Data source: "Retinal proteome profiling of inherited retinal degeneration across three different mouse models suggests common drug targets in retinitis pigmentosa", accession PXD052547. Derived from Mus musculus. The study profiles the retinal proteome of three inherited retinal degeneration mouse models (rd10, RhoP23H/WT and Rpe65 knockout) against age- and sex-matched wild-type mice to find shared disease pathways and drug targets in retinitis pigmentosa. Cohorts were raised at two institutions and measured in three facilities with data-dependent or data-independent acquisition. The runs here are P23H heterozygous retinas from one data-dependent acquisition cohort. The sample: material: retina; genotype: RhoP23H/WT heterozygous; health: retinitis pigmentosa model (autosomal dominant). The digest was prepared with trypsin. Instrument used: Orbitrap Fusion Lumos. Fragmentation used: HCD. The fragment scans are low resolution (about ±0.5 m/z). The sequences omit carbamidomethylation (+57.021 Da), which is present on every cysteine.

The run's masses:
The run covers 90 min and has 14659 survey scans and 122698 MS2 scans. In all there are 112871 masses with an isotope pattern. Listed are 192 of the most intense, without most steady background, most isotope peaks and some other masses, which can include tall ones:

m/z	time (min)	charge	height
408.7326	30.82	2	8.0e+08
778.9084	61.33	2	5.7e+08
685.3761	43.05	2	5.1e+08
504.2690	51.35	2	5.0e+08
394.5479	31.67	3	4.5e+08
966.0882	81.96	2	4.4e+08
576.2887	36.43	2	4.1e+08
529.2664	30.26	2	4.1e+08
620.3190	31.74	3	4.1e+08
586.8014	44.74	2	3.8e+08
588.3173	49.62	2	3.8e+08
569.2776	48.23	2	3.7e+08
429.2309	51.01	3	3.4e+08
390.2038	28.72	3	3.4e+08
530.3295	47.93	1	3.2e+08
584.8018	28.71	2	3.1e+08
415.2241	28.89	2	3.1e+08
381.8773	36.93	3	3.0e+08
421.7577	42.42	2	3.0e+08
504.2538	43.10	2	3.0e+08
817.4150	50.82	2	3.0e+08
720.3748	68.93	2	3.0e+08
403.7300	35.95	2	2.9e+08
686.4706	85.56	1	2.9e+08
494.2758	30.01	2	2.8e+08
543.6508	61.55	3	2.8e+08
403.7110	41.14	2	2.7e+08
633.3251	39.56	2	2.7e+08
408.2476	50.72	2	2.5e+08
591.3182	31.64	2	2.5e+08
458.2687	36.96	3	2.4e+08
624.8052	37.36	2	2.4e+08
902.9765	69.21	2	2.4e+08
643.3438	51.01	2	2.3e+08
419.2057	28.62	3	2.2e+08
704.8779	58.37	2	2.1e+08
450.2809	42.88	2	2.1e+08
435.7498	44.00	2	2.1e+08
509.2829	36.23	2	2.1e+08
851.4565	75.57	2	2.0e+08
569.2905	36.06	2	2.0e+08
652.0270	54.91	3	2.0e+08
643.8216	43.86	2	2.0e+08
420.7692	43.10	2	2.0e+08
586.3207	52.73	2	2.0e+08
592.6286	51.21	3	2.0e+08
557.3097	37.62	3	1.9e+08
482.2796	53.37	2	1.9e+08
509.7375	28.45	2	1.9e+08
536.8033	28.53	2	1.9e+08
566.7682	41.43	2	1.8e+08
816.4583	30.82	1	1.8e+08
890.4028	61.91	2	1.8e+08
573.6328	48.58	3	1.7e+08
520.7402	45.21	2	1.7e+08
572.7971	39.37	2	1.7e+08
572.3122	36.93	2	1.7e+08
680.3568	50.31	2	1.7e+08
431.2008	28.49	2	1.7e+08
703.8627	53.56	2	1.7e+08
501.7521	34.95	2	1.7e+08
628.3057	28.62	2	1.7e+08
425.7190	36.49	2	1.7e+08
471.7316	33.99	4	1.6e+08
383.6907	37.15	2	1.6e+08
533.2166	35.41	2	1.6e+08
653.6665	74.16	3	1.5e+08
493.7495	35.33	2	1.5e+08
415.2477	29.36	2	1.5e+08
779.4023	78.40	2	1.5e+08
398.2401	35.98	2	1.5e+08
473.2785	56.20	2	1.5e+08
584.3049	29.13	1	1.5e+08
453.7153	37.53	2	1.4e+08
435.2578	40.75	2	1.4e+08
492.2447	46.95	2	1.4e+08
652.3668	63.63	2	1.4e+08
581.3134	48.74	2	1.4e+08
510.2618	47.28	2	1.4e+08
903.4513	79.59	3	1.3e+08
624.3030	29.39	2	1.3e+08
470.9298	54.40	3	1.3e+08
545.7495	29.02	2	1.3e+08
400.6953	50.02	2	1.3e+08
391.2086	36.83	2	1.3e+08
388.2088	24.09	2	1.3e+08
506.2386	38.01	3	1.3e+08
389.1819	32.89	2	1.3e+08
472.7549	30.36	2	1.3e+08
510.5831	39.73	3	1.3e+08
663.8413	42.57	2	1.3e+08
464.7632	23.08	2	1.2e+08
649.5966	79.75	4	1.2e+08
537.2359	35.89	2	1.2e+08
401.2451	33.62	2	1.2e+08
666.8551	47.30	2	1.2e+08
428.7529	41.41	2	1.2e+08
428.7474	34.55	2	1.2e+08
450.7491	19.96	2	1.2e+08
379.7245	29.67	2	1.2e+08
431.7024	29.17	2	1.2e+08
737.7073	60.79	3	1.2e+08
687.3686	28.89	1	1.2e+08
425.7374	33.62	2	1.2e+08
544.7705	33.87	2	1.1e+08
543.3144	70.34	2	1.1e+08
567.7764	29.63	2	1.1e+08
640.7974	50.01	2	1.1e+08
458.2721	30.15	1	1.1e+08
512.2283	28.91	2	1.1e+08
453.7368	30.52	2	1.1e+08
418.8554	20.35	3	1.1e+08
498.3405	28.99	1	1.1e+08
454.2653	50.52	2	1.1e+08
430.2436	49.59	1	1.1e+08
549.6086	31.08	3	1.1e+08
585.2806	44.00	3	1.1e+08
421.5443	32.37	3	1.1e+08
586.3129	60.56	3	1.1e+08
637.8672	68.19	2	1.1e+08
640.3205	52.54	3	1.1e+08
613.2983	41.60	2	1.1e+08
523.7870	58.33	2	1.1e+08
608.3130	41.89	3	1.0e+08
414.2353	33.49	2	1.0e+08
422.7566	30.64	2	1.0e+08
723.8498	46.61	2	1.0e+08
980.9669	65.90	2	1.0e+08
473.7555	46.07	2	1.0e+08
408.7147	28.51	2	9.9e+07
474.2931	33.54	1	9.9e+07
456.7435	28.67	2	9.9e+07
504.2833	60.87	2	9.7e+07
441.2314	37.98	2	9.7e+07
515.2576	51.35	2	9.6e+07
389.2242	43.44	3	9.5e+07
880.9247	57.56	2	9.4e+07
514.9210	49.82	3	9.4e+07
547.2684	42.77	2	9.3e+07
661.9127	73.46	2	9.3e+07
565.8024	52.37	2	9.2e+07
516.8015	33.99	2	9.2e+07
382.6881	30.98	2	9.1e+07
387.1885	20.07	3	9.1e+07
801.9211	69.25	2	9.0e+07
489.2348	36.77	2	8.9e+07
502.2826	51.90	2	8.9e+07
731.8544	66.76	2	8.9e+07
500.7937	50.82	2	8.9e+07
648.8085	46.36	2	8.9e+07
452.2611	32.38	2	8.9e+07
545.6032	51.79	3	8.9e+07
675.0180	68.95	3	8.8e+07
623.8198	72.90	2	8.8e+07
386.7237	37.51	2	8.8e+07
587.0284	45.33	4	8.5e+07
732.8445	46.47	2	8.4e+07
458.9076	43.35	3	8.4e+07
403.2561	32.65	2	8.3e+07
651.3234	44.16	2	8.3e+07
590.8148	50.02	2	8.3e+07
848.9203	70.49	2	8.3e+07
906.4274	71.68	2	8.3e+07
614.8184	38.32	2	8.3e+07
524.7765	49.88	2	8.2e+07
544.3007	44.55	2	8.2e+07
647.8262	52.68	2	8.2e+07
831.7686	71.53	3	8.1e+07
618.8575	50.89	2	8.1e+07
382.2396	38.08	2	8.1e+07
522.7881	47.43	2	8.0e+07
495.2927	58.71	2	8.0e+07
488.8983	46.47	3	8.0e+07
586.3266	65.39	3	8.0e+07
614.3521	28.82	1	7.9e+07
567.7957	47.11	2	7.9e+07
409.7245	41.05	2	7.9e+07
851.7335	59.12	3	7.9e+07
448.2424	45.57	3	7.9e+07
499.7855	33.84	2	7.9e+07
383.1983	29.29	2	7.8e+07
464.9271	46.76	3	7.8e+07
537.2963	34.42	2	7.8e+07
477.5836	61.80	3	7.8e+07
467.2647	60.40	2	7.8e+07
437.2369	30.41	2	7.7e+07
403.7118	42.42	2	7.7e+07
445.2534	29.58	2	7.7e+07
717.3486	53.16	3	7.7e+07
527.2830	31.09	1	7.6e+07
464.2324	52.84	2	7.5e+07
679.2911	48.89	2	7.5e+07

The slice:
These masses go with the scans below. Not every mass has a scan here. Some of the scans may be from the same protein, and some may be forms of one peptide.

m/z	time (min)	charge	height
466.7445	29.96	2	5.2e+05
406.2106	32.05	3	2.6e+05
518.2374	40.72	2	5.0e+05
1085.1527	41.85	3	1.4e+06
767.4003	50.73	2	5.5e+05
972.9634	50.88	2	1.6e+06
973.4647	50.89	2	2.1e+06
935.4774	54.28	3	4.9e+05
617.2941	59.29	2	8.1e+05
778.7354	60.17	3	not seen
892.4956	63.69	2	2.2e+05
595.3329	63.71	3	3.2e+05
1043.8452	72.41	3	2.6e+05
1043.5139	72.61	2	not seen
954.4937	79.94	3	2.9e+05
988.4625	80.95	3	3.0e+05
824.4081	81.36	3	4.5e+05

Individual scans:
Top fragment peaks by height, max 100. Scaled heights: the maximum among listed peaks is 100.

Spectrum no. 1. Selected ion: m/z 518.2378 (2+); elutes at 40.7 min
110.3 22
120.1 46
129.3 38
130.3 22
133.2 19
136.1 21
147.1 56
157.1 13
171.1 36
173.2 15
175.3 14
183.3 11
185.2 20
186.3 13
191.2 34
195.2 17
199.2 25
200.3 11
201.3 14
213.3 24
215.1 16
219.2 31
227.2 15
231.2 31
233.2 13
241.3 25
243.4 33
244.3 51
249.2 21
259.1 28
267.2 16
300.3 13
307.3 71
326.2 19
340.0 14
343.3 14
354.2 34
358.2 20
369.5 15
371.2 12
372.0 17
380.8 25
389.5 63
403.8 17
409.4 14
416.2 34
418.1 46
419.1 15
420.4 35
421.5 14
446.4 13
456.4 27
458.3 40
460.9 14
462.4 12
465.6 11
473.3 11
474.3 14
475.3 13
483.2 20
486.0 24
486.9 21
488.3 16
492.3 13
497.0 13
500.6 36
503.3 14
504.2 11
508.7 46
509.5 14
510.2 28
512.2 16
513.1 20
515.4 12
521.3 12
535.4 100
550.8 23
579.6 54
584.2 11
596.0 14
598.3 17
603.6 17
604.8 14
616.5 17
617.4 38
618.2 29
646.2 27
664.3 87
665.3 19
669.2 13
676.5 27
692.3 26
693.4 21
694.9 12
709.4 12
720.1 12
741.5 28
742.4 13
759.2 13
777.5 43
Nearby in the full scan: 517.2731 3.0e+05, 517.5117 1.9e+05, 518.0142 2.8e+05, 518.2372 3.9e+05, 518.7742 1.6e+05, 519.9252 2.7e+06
What it could be: {"EELEDICK": "confident"}
Fragment annotation: 535.4 [y4] | 664.3 [y5] | 307.3 [y2] | 389.5 [y6++] | 147.1 [y1] | 777.5 [y6] | 129.3 [y1-H2O] | 420.4 [y3] | 354.2 [b3-H2O] | 231.2 [a2] | 259.1 [b2] | 665.3 [y5 iso1] | 616.5 [b5]

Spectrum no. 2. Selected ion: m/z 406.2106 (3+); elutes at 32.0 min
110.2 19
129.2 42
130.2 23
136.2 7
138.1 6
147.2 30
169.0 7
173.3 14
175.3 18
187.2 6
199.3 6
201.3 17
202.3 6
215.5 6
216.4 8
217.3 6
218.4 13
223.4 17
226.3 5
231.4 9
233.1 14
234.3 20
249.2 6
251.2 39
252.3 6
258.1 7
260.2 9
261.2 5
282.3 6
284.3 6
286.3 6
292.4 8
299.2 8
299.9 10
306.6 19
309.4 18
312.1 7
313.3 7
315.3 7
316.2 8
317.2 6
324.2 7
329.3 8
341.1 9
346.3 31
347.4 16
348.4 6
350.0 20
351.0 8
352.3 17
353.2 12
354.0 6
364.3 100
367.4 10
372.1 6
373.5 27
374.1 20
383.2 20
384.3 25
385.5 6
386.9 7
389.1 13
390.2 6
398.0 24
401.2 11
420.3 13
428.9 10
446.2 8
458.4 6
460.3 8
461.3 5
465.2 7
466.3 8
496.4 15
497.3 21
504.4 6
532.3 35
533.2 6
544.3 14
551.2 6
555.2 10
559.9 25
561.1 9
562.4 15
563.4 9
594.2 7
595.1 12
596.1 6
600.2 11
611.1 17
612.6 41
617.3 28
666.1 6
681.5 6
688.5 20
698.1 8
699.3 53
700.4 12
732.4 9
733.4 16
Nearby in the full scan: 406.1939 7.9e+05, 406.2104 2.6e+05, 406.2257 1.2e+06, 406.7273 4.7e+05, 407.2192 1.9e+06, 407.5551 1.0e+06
What it could be: {"EDDEQQVIIK": "tentative"}
Fragment annotation: 364.3 [b6-H2O++ or y6++] | 129.2 [y1-H2O] | 147.2 [y1] | 617.3 [b5] | 373.5 [y3 or b6++] | 309.4 [b5++] | 544.3 [y9++] | 260.2 [y2]

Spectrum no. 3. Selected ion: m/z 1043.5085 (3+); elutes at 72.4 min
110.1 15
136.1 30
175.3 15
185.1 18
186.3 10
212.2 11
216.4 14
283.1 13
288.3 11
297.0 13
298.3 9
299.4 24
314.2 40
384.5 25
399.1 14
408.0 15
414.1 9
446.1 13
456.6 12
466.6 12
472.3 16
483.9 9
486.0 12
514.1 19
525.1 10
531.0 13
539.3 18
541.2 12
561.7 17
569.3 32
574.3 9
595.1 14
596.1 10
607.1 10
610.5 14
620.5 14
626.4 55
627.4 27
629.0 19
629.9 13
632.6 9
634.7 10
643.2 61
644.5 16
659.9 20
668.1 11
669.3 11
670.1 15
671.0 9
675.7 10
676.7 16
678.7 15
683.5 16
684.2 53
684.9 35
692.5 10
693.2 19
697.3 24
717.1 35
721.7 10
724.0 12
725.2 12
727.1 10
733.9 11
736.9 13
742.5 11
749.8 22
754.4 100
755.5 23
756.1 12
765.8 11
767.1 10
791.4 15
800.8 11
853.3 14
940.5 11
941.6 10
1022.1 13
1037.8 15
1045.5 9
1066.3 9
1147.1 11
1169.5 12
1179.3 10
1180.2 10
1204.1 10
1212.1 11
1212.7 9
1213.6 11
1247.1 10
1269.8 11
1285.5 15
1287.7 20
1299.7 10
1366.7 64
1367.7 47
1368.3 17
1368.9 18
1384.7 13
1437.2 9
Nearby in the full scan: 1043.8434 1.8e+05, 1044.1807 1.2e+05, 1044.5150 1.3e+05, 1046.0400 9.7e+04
What it could be: {"MDHFEGPPPNYVNTYPTDLSVGAGPAILR": "confident"}
Fragment annotation: 754.4 [y8] | 1366.7 [y14] | 643.2 [b11++] | 626.4 [y6] | 684.2 [y14++] | 1367.7 [y14 iso1] | 717.1 [b6] | 569.3 [y5] | 136.1 [imm Y] | 627.4 [y6 iso1] | 697.3 [y7] | 755.5 [y8 iso1] | 749.8 [b13++] | 561.7 [b10++] | 472.3 [y4] | 110.1 [imm H] | 1285.5 [b11] | 853.3 [y9] | 288.3 [y2] | 800.8 [b14++] | 940.5 [y10] | 1299.7 [y25++]

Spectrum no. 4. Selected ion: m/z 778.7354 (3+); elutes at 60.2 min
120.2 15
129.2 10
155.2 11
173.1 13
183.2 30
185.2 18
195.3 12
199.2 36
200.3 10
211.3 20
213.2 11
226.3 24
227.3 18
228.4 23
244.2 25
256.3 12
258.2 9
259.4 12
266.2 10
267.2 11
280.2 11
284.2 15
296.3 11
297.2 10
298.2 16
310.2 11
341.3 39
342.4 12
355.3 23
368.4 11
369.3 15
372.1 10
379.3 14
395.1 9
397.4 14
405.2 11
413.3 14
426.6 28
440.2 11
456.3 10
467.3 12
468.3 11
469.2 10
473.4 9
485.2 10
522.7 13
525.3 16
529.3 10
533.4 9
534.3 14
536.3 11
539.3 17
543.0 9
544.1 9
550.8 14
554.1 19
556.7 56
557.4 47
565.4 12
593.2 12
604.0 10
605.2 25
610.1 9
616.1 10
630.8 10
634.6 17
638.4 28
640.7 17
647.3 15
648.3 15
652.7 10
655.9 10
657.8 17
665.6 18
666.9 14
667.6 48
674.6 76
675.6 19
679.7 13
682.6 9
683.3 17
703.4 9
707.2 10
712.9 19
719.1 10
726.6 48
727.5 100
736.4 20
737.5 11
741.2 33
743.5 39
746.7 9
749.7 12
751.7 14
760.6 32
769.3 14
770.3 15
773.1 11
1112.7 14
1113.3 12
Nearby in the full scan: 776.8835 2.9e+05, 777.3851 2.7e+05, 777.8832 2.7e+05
What it could be: {"LPSVAAVGSVPQDPAAHMSITER isolated at M+1": "fairly confident"}
Fragment annotation: 556.7 [y10++] | 726.6 [y13++] | 199.2 [b4++] | 183.2 [a2] | 638.4 [b7] | 605.2 [y5] | 736.4 [y6] | 554.1 [b12++] | 539.3 [b6] | 298.2 [b3] | 1112.7 [y10] | 737.5 [y6 iso1] | 405.2 [y3] | 280.2 [b3-H2O]

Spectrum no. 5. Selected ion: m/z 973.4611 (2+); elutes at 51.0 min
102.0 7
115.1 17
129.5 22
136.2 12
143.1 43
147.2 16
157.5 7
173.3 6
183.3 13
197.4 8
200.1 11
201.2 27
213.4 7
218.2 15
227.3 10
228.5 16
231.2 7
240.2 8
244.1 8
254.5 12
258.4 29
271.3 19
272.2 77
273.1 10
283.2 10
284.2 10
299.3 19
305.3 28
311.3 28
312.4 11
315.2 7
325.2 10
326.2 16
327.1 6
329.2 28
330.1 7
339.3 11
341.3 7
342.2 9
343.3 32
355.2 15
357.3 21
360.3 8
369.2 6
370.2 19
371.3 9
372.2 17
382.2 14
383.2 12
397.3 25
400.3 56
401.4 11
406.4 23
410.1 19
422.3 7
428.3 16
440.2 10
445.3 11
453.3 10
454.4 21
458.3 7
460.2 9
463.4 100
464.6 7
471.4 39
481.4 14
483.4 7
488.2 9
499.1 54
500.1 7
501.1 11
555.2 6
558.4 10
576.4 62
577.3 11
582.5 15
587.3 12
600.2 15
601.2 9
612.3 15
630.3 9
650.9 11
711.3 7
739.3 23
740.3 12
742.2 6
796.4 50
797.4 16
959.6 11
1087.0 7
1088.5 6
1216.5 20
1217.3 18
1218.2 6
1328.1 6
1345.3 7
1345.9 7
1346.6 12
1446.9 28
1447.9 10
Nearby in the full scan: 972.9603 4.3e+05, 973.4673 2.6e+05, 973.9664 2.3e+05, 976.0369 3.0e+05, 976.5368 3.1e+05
What it could be: {"AAEAGVTEEQ(+0.98)YGYLGTSAK": "tentative", "AAEAGVTEEQYGYLGTSAK isolated at M+1": "tentative"}
The extra dalton could be deamidation or an isotope peak.
Fragment annotation (best match): 463.4 [y5] | 272.2 [b3] | 576.4 [y6] | 400.3 [b5] | 499.1 [b6] | 796.4 [y8] | 143.1 [b2] | 471.4 [a6 or y9-H2O++] | 343.3 [b4] | 305.3 [y3] | 201.2 [y2-NH3] | 739.3 [y7] | 406.4 [y4] | 372.2 [a5] | 115.1 [a2] | 147.2 [y1] | 797.4 [y8 iso1] | 218.2 [y2] | 582.5 [b7-H2O] | 600.2 [b7] | 382.2 [b5-H2O] | 481.4 [b6-H2O] | 1346.6 [y12] | 740.3 [y7 iso1] | 136.2 [imm Y] | 401.4 [b5 iso1] | 577.3 [y6 iso1] | 445.3 [y5-H2O] | 959.6 [y9] | 558.4 [y6-H2O] | 325.2 [b4-H2O] | 244.1 [a3] | 315.2 [a4] | 500.1 [b6 iso1] | 464.6 [y5 iso1] | 711.3 [b8-H2O] | 1088.5 [y10]

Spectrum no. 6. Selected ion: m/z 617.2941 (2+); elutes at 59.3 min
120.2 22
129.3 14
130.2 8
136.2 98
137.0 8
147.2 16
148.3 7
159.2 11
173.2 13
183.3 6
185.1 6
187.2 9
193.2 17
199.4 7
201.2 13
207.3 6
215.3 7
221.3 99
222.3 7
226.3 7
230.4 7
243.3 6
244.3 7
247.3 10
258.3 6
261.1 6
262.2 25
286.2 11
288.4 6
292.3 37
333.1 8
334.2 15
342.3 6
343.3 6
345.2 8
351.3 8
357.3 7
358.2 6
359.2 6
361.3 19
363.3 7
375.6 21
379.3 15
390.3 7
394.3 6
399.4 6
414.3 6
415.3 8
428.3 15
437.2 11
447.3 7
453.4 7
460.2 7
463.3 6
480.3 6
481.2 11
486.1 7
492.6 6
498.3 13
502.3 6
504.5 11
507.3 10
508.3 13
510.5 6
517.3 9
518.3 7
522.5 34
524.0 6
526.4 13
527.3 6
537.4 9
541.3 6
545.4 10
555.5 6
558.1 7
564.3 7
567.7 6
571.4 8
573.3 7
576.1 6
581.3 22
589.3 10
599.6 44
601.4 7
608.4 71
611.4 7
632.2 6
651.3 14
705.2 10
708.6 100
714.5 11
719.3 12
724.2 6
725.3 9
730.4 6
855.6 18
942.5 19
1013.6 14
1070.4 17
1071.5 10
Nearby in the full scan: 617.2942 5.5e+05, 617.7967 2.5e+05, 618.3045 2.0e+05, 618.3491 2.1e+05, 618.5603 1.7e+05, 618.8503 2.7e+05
What it could be: {"YGASFGEFIDK": "confident"}
Fragment annotation: 708.6 [y6] | 221.3 [b2] | 608.4 [parent-H2O++] | 292.3 [b3] | 522.5 [y4] | 262.2 [y2] | 120.2 [imm F] | 375.6 [y3] | 942.5 [y8] | 361.3 [b4-H2O] | 855.6 [y7] | 193.2 [a2] | 147.2 [y1] | 428.3 [y7++] | 379.3 [b4] | 1013.6 [y9] | 129.3 [y1-H2O] | 651.3 [y5] | 526.4 [b5] | 508.3 [b5-H2O] | 507.3 [y9++] | 351.3 [a4] | 357.3 [y3-H2O] | 244.3 [y2-H2O]

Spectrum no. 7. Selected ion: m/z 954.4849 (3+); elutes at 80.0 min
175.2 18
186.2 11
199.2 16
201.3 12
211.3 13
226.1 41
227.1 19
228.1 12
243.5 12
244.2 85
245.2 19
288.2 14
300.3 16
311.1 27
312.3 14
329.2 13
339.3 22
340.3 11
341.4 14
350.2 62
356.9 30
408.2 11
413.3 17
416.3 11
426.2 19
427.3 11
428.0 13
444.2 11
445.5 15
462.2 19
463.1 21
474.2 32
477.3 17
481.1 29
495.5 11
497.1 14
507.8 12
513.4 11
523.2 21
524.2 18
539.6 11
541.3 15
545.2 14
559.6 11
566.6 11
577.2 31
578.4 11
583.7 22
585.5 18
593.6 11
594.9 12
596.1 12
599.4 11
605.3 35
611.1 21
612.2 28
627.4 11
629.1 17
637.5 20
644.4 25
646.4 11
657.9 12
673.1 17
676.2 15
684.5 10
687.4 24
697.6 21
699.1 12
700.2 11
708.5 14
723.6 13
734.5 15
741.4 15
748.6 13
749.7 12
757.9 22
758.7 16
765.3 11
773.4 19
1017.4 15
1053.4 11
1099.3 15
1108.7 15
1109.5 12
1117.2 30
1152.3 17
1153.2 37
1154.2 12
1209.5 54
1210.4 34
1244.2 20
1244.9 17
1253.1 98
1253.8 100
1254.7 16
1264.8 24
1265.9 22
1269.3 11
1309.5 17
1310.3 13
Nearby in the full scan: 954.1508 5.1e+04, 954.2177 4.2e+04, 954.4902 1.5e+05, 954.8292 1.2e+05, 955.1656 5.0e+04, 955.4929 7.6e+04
What it could be: {"ENISNAQ(+0.98)ALLEYHLSYLQEVEQLR": "tentative", "ENISNAQALLEYHLSYLQ(+0.98)EVEQLR": "doubtful", "ENISN(+0.98)AQALLEYHLSYLQEVEQLR": "doubtful"}
The peaks do not settle the modification site.
Fragment annotation (best match): 1253.1 [y21++] | 244.2 [b2] | 1209.5 [y20++] | 226.1 [b2-H2O] | 1117.2 [y18++] | 644.4 [y5] | 1264.8 [y10] | 1265.9 [y10 iso1] | 757.9 [y12++] | 773.4 [y6] | 175.2 [y1] | 741.4 [b7-NH3] | 288.2 [y2] | 545.2 [y4] | 329.2 [a3] | 444.2 [b4] | 416.3 [y3]

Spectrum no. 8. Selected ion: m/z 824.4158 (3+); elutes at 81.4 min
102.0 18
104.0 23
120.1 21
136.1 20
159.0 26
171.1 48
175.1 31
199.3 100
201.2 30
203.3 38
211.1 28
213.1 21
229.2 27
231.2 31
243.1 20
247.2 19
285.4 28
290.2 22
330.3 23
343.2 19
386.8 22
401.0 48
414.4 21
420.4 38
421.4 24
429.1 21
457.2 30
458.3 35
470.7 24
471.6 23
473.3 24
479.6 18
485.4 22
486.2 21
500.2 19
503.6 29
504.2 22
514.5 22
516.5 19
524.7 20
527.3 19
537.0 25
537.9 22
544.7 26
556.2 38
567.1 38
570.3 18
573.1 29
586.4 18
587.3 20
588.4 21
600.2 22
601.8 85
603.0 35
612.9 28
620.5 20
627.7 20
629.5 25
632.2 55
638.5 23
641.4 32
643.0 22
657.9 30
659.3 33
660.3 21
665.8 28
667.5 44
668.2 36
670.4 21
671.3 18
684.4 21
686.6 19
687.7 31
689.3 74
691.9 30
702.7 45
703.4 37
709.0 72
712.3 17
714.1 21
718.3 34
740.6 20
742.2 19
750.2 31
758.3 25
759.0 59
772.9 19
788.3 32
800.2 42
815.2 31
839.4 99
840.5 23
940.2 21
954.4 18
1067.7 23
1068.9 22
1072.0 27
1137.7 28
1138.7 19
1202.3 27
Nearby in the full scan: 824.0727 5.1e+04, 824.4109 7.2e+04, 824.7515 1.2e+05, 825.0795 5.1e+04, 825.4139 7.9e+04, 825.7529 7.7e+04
What it could be: {"ARGEAAEDLCEMALDPDLLLLR": "confident"}
Fragment annotation: 839.4 [y7] | 601.8 [b11++] | 401.0 [y3] | 702.7 [b13++] | 667.5 [b12++] | 800.2 [b8] | 420.4 [y7++] | 556.2 [b6] | 175.1 [y1] | 201.2 [y3++] | 211.1 [b2-NH3] | 1202.3 [b11] | 104.0 [imm M] | 840.5 [y7 iso1] | 1067.7 [y9] | 514.5 [y4] | 243.1 [b5++] | 343.2 [b7++] | 954.4 [y8]

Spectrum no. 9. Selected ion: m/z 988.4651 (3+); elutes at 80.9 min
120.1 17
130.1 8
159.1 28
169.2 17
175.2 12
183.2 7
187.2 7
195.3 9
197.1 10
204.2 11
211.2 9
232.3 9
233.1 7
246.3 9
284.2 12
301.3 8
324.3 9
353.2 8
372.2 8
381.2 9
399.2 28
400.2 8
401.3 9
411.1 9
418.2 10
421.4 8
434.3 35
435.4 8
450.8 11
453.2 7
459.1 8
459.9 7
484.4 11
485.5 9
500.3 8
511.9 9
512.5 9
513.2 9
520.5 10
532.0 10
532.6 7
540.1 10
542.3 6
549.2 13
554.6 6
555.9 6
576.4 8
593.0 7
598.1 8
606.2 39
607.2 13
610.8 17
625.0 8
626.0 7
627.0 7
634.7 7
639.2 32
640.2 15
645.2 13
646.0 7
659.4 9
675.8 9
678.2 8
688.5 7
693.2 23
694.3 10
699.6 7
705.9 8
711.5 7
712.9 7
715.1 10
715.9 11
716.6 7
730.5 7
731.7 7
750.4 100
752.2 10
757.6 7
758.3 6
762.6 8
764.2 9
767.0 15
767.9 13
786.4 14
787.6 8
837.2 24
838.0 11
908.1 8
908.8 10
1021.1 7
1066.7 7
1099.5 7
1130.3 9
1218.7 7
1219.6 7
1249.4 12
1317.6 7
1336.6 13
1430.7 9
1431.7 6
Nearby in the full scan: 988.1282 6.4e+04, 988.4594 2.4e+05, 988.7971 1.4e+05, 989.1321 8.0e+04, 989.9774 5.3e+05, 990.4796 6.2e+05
What it could be: {"GHESEVFICAWNPVSDLLASGSGDSTAR isolated at M+1": "fairly confident"}
Fragment annotation: 750.4 [y8] | 606.2 [y6] | 434.3 [y4] | 639.2 [b6] | 159.1 [imm W] | 837.2 [y9] | 693.2 [y7] | 120.1 [imm F] | 767.0 [y16++] | 640.2 [b6 iso1] | 786.4 [b7] | 549.2 [y5] | 1336.6 [y14] | 607.2 [y6 iso1] | 1249.4 [y13] | 175.2 [y1] | 715.9 [b12++] | 838.0 [y9 iso1] | 540.1 [b5] | 694.3 [y7 iso1] | 764.2 [b13++] | 411.1 [b4] | 1130.3 [b10] | 1430.7 [b12] | 246.3 [y2] | 435.4 [y4 iso1] | 787.6 [b7 iso1] | 1431.7 [b12 iso1]

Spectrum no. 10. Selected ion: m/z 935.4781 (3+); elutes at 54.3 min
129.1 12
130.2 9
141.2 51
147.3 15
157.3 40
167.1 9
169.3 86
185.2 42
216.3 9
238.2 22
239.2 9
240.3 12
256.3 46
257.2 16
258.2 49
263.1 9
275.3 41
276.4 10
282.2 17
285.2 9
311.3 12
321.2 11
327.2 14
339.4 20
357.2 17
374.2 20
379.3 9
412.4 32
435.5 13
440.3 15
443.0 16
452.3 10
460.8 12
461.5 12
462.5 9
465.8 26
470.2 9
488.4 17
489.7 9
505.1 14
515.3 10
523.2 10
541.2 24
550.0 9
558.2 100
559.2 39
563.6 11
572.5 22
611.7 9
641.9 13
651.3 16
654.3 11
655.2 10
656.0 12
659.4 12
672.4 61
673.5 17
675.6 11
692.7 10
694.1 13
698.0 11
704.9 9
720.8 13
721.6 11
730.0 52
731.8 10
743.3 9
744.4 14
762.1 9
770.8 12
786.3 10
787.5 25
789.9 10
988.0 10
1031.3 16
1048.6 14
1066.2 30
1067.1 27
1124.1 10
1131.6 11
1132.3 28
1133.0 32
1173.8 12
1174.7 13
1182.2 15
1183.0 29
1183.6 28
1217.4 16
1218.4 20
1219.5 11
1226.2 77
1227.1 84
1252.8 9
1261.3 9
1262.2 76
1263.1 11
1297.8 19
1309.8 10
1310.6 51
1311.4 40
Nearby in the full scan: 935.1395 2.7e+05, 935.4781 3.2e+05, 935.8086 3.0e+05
What it could be: {"LAPASTMASQRPVSSTGINFDNPSVQK isolated at M+1": "leaning", "LAPASTMASQ(+0.98)RPVSSTGINFDNPSVQK": "doubtful"}
Fragment annotation (best match): 558.2 [y5] | 1226.2 [y23++] | 672.4 [y6 or b7] | 1310.6 [b13 or y25++] | 185.2 [b2] | 275.3 [y2] | 157.3 [a2] | 559.2 [y5 iso1] | 1183.0 [y22++] | 1132.3 [y21++] | 787.5 [y7] | 374.2 [y3] | 282.2 [b3] | 1031.3 [y19++] | 147.3 [y1] | 440.3 [b5] | 1048.6 [y9] | 461.5 [y4] | 656.0 [b13++] | 523.2 [b6-H2O] | 167.1 [b2-H2O] | 743.3 [b15++ or b8]

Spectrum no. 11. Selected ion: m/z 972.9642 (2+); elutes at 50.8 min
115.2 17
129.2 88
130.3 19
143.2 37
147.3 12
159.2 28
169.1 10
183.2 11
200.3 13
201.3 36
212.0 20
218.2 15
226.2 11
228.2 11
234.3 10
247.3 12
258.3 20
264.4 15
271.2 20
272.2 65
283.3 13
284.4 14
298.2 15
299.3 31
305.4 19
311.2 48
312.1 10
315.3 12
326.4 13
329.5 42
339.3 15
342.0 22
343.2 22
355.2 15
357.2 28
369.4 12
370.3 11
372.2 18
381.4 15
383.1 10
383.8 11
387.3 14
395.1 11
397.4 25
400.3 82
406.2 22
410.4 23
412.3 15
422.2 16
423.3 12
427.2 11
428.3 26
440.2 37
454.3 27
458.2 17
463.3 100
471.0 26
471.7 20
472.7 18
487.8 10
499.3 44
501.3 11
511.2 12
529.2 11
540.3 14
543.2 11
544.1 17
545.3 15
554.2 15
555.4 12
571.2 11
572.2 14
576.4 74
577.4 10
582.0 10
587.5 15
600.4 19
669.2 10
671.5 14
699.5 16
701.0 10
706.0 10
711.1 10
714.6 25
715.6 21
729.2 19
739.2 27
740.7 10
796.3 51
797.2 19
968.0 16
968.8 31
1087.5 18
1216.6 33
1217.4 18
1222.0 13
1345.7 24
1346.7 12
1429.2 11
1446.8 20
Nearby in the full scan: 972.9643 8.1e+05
What it could be: {"AAEAGVTEEQYGYLGTSAK": "confident"}
Fragment annotation: 463.3 [y5] | 129.2 [y1-H2O] | 400.3 [b5] | 576.4 [y6] | 272.2 [b3] | 796.3 [y8] | 499.3 [b6] | 143.2 [b2] | 1216.6 [y11] | 1345.7 [y12] | 343.2 [b4] | 406.2 [y4] | 1446.8 [y13] | 797.2 [y8 iso1] | 600.4 [b7] | 372.2 [a5] | 1217.4 [y11 iso1] | 1087.5 [y10] | 115.2 [a2] | 218.2 [y2] | 315.3 [a4] | 147.3 [y1] | 1346.7 [y12 iso1] | 577.4 [y6 iso1]

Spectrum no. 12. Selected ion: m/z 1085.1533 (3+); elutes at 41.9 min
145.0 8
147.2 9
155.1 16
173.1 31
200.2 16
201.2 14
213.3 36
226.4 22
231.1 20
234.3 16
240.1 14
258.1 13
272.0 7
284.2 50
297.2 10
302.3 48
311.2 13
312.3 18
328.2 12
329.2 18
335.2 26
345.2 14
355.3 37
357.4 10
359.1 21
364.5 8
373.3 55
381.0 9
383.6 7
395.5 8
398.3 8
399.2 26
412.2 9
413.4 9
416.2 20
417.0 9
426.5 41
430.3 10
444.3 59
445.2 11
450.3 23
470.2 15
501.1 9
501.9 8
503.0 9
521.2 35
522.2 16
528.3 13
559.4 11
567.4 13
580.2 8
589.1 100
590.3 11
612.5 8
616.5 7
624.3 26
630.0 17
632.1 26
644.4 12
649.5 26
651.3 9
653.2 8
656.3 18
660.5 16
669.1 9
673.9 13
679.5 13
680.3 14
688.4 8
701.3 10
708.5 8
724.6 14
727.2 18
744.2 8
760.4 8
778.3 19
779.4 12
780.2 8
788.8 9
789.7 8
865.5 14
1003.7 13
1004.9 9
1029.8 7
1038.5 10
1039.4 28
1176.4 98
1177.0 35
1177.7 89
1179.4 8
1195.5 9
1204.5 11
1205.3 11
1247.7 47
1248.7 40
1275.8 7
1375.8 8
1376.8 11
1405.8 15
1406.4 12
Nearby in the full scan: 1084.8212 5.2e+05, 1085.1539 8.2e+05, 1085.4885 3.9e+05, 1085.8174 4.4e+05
What it could be: {"ATEAAPQPHEASGEAEATEQAPDVSEQADTSK isolated at M+1": "leaning"}
Fragment annotation: 589.1 [y11++] | 444.3 [b5] | 373.3 [b4] | 284.2 [b3-H2O] | 302.3 [b3] | 1247.7 [y12 or b13] | 355.3 [b4-H2O] | 521.2 [y5] | 173.1 [b2] | 649.5 [y6] | 624.3 [b13++ or y12++] | 335.2 [y3] | 450.3 [y4] | 778.3 [y7] | 234.3 [y2] | 522.2 [y5 iso1] | 865.5 [y8] | 724.6 [b15++] | 1003.7 [y19++ or b20++] | 779.4 [y7 iso1] | 1376.8 [b14] | 445.2 [b5 iso1] | 788.8 [b16++] | 147.2 [y1] | 760.4 [y7-H2O] | 688.4 [y13++] | 145.0 [a2] | 1375.8 [y13]

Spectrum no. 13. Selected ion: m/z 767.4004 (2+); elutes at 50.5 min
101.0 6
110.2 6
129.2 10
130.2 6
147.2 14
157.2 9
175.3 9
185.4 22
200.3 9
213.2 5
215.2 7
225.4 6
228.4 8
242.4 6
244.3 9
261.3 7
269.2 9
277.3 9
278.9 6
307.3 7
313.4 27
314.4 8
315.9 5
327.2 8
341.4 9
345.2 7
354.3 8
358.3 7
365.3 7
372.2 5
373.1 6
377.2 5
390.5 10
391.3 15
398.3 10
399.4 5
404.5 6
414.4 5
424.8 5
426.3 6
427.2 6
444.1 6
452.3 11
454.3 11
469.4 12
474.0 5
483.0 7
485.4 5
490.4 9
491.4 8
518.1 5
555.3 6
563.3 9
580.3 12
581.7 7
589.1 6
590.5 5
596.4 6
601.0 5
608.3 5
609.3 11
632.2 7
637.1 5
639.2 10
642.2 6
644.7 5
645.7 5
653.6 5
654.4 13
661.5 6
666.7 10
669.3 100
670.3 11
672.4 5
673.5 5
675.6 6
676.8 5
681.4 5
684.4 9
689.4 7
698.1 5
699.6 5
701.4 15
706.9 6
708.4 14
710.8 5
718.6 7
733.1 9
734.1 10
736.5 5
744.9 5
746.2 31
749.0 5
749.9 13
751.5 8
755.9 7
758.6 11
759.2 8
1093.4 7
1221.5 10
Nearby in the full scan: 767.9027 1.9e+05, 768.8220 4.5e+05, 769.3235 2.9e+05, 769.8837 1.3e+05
What it could be: {"IAQLEEVK(+43.01)QSSMK": "fairly confident"}
Fragment annotation: 313.4 [b3] | 185.4 [b2] | 147.2 [y1] | 580.3 [y5] | 758.6 [parent-H2O++] | 452.3 [y4] | 398.3 [a4] | 129.2 [y1-H2O] | 563.3 [y5-NH3] | 490.4 [y8++] | 157.2 [a2] | 684.4 [b6] | 751.5 [y6] | 365.3 [y3] | 261.3 [y2-NH3] | 426.3 [b4]

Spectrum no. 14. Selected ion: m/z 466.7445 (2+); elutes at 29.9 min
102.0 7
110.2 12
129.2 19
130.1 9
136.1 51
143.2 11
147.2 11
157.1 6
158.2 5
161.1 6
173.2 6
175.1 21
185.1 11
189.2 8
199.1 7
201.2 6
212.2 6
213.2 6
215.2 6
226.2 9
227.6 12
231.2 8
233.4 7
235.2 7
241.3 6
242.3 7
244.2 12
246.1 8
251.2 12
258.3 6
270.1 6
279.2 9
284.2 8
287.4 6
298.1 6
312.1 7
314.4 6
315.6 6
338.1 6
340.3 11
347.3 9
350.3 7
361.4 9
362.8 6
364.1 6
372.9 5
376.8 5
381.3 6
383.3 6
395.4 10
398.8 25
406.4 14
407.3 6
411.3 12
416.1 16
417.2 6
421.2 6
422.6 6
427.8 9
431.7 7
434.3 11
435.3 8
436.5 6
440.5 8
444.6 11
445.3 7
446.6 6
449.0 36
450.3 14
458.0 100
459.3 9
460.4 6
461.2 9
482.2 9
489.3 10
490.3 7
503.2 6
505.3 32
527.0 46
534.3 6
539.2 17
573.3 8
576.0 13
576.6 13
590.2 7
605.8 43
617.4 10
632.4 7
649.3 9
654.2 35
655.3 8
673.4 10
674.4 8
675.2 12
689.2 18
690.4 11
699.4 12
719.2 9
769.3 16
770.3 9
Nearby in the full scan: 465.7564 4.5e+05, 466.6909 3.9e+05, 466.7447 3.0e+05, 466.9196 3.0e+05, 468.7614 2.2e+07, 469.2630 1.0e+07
What it could be: {"QDLAASTAR": "confident"}
Fragment annotation: 458.0 [parent-H2O++] | 505.3 [y5] | 175.1 [y1] | 689.2 [y7] | 244.2 [b2] | 434.3 [y4] | 340.3 [b3-NH3] | 347.3 [y3] | 482.2 [b5-NH3] | 226.2 [b2-H2O] | 246.1 [y2] | 157.1 [y1-H2O]

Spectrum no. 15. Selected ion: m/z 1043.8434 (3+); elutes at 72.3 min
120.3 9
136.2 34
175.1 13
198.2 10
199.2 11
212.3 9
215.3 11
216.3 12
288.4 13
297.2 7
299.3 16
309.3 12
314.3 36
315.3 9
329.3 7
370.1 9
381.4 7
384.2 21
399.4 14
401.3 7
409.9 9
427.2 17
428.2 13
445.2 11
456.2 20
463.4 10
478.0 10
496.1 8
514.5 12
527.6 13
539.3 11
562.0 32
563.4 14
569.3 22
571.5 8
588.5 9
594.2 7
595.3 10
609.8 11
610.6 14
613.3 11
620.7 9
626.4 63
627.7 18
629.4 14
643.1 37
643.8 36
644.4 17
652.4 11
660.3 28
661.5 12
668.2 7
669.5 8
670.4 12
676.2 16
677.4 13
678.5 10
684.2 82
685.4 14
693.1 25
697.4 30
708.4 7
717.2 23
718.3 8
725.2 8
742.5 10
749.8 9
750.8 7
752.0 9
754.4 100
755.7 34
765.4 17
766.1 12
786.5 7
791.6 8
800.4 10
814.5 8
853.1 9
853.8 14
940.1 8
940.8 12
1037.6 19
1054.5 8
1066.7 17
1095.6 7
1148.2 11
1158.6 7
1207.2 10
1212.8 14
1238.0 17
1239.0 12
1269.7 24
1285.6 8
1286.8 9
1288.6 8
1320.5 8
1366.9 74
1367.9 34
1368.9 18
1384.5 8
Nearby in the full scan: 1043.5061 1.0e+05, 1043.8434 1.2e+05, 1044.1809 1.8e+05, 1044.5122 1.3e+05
What it could be: {"MDHFEGPPPNYVNTYPTDLSVGAGPAILR isolated at M+1": "leaning", "MDHFEGPPPNYVN(+0.98)TYPTDLSVGAGPAILR": "doubtful"}
The extra dalton could be deamidation or an isotope peak.
Fragment annotation (best match): 754.4 [y8] | 684.2 [y14++] | 1366.9 [y14] | 626.4 [y6] | 643.1 [b11++] | 1367.9 [y14 iso1] | 136.2 [imm Y] | 562.0 [b10++] | 697.4 [y7] | 660.3 [b5] | 1269.7 [y13] | 717.2 [b6] | 569.3 [y5] | 384.2 [b3 or y3-NH3] | 456.2 [b8++] | 1037.6 [parent-H2O+++] | 765.4 [y15++] | 527.6 [y11++] | 175.1 [y1] | 288.4 [y2] | 661.5 [b5 iso1] | 800.4 [b14++] | 749.8 [b13++] | 718.3 [b6 iso1] | 814.5 [b7] | 1285.6 [b11] | 1384.5 [b12] | 791.6 [b14-H2O++] | 401.3 [y3]

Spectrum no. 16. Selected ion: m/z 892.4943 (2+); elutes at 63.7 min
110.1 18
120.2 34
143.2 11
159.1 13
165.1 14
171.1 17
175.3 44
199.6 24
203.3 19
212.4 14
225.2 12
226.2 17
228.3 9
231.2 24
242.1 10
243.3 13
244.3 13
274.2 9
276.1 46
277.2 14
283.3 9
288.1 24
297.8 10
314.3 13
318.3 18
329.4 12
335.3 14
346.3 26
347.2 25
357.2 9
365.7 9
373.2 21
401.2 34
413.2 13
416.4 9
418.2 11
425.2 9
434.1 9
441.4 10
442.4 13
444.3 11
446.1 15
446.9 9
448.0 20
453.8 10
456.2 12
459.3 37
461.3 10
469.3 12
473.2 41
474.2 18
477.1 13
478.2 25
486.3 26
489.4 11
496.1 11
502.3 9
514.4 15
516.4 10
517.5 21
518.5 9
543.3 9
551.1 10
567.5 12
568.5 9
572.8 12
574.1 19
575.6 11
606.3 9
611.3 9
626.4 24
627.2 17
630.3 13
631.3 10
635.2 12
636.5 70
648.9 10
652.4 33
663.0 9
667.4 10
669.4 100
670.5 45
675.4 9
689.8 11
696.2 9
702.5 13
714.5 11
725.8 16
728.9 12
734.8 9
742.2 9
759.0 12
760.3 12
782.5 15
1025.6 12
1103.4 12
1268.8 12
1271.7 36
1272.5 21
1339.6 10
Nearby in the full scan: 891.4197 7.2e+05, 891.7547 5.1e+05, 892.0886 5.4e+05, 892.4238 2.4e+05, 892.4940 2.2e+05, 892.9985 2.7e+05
What it could be: {"AVFQANQENLPILK(+43.01)R": "fairly confident"}
Fragment annotation: 669.4 [y5] | 670.5 [y5 iso1] | 175.3 [y1] | 459.3 [y3] | 120.2 [imm F] | 652.4 [y5-NH3] | 346.3 [y2] | 517.5 [b5] | 318.3 [b3] | 171.1 [b2] | 446.1 [b4] | 782.5 [y6] | 1025.6 [y8] | 489.4 [a5] | 143.2 [a2] | 418.2 [a4] | 441.4 [y3-H2O] | 518.5 [b5 iso1]

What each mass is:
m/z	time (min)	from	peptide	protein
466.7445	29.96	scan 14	QDLAASTAR	Elp4
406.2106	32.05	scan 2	EDDEQQVIIK (only a guess)	Dmxl2, if the peptide is right
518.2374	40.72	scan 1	EELEDICK	Sart3
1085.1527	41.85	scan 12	ATEAAPQPHEASGEAEATEQAPDVSEQADTSK isolated at M+1 (uncertain)	Ccar2, if the peptide is right
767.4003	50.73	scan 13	IAQLEEVK(+43.01)QSSMK	Atp5pb
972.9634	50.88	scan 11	AAEAGVTEEQYGYLGTSAK	Map1b
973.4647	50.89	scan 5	AAEAGVTEEQ(+0.98)YGYLGTSAK (uncertain)	Map1b
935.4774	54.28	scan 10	LAPASTMASQRPVSSTGINFDNPSVQK isolated at M+1 (modification uncertain)	Ncoa5
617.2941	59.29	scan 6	YGASFGEFIDK	Atp5pb
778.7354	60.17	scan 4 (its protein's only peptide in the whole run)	LPSVAAVGSVPQDPAAHMSITER isolated at M+1	Lrba (rests on one peptide)
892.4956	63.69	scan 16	AVFQANQENLPILK(+43.01)R	Atp1a1
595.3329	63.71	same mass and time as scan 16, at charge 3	AVFQANQENLPILK(+43.01)R	Atp1a1
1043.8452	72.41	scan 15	MDHFEGPPPNYVNTYPTDLSVGAGPAILR isolated at M+1 (uncertain)	Dmxl2
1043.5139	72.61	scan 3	MDHFEGPPPNYVNTYPTDLSVGAGPAILR	Dmxl2
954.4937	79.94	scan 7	ENISNAQ(+0.98)ALLEYHLSYLQEVEQLR (site uncertain)	Fxr2
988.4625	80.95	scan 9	GHESEVFICAWNPVSDLLASGSGDSTAR isolated at M+1	Tbl1x (or a close relative)
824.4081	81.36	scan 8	ARGEAAEDLCEMALDPDLLLLR	Ccar2

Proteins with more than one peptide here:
- Scans 6 and 13: 2 peptides of ATP synthase peripheral stalk subunit b, mitochondrial (Atp5pb, Q9CQQ7). These scans cover residues 116-126 and 132-144 of its 256 residues.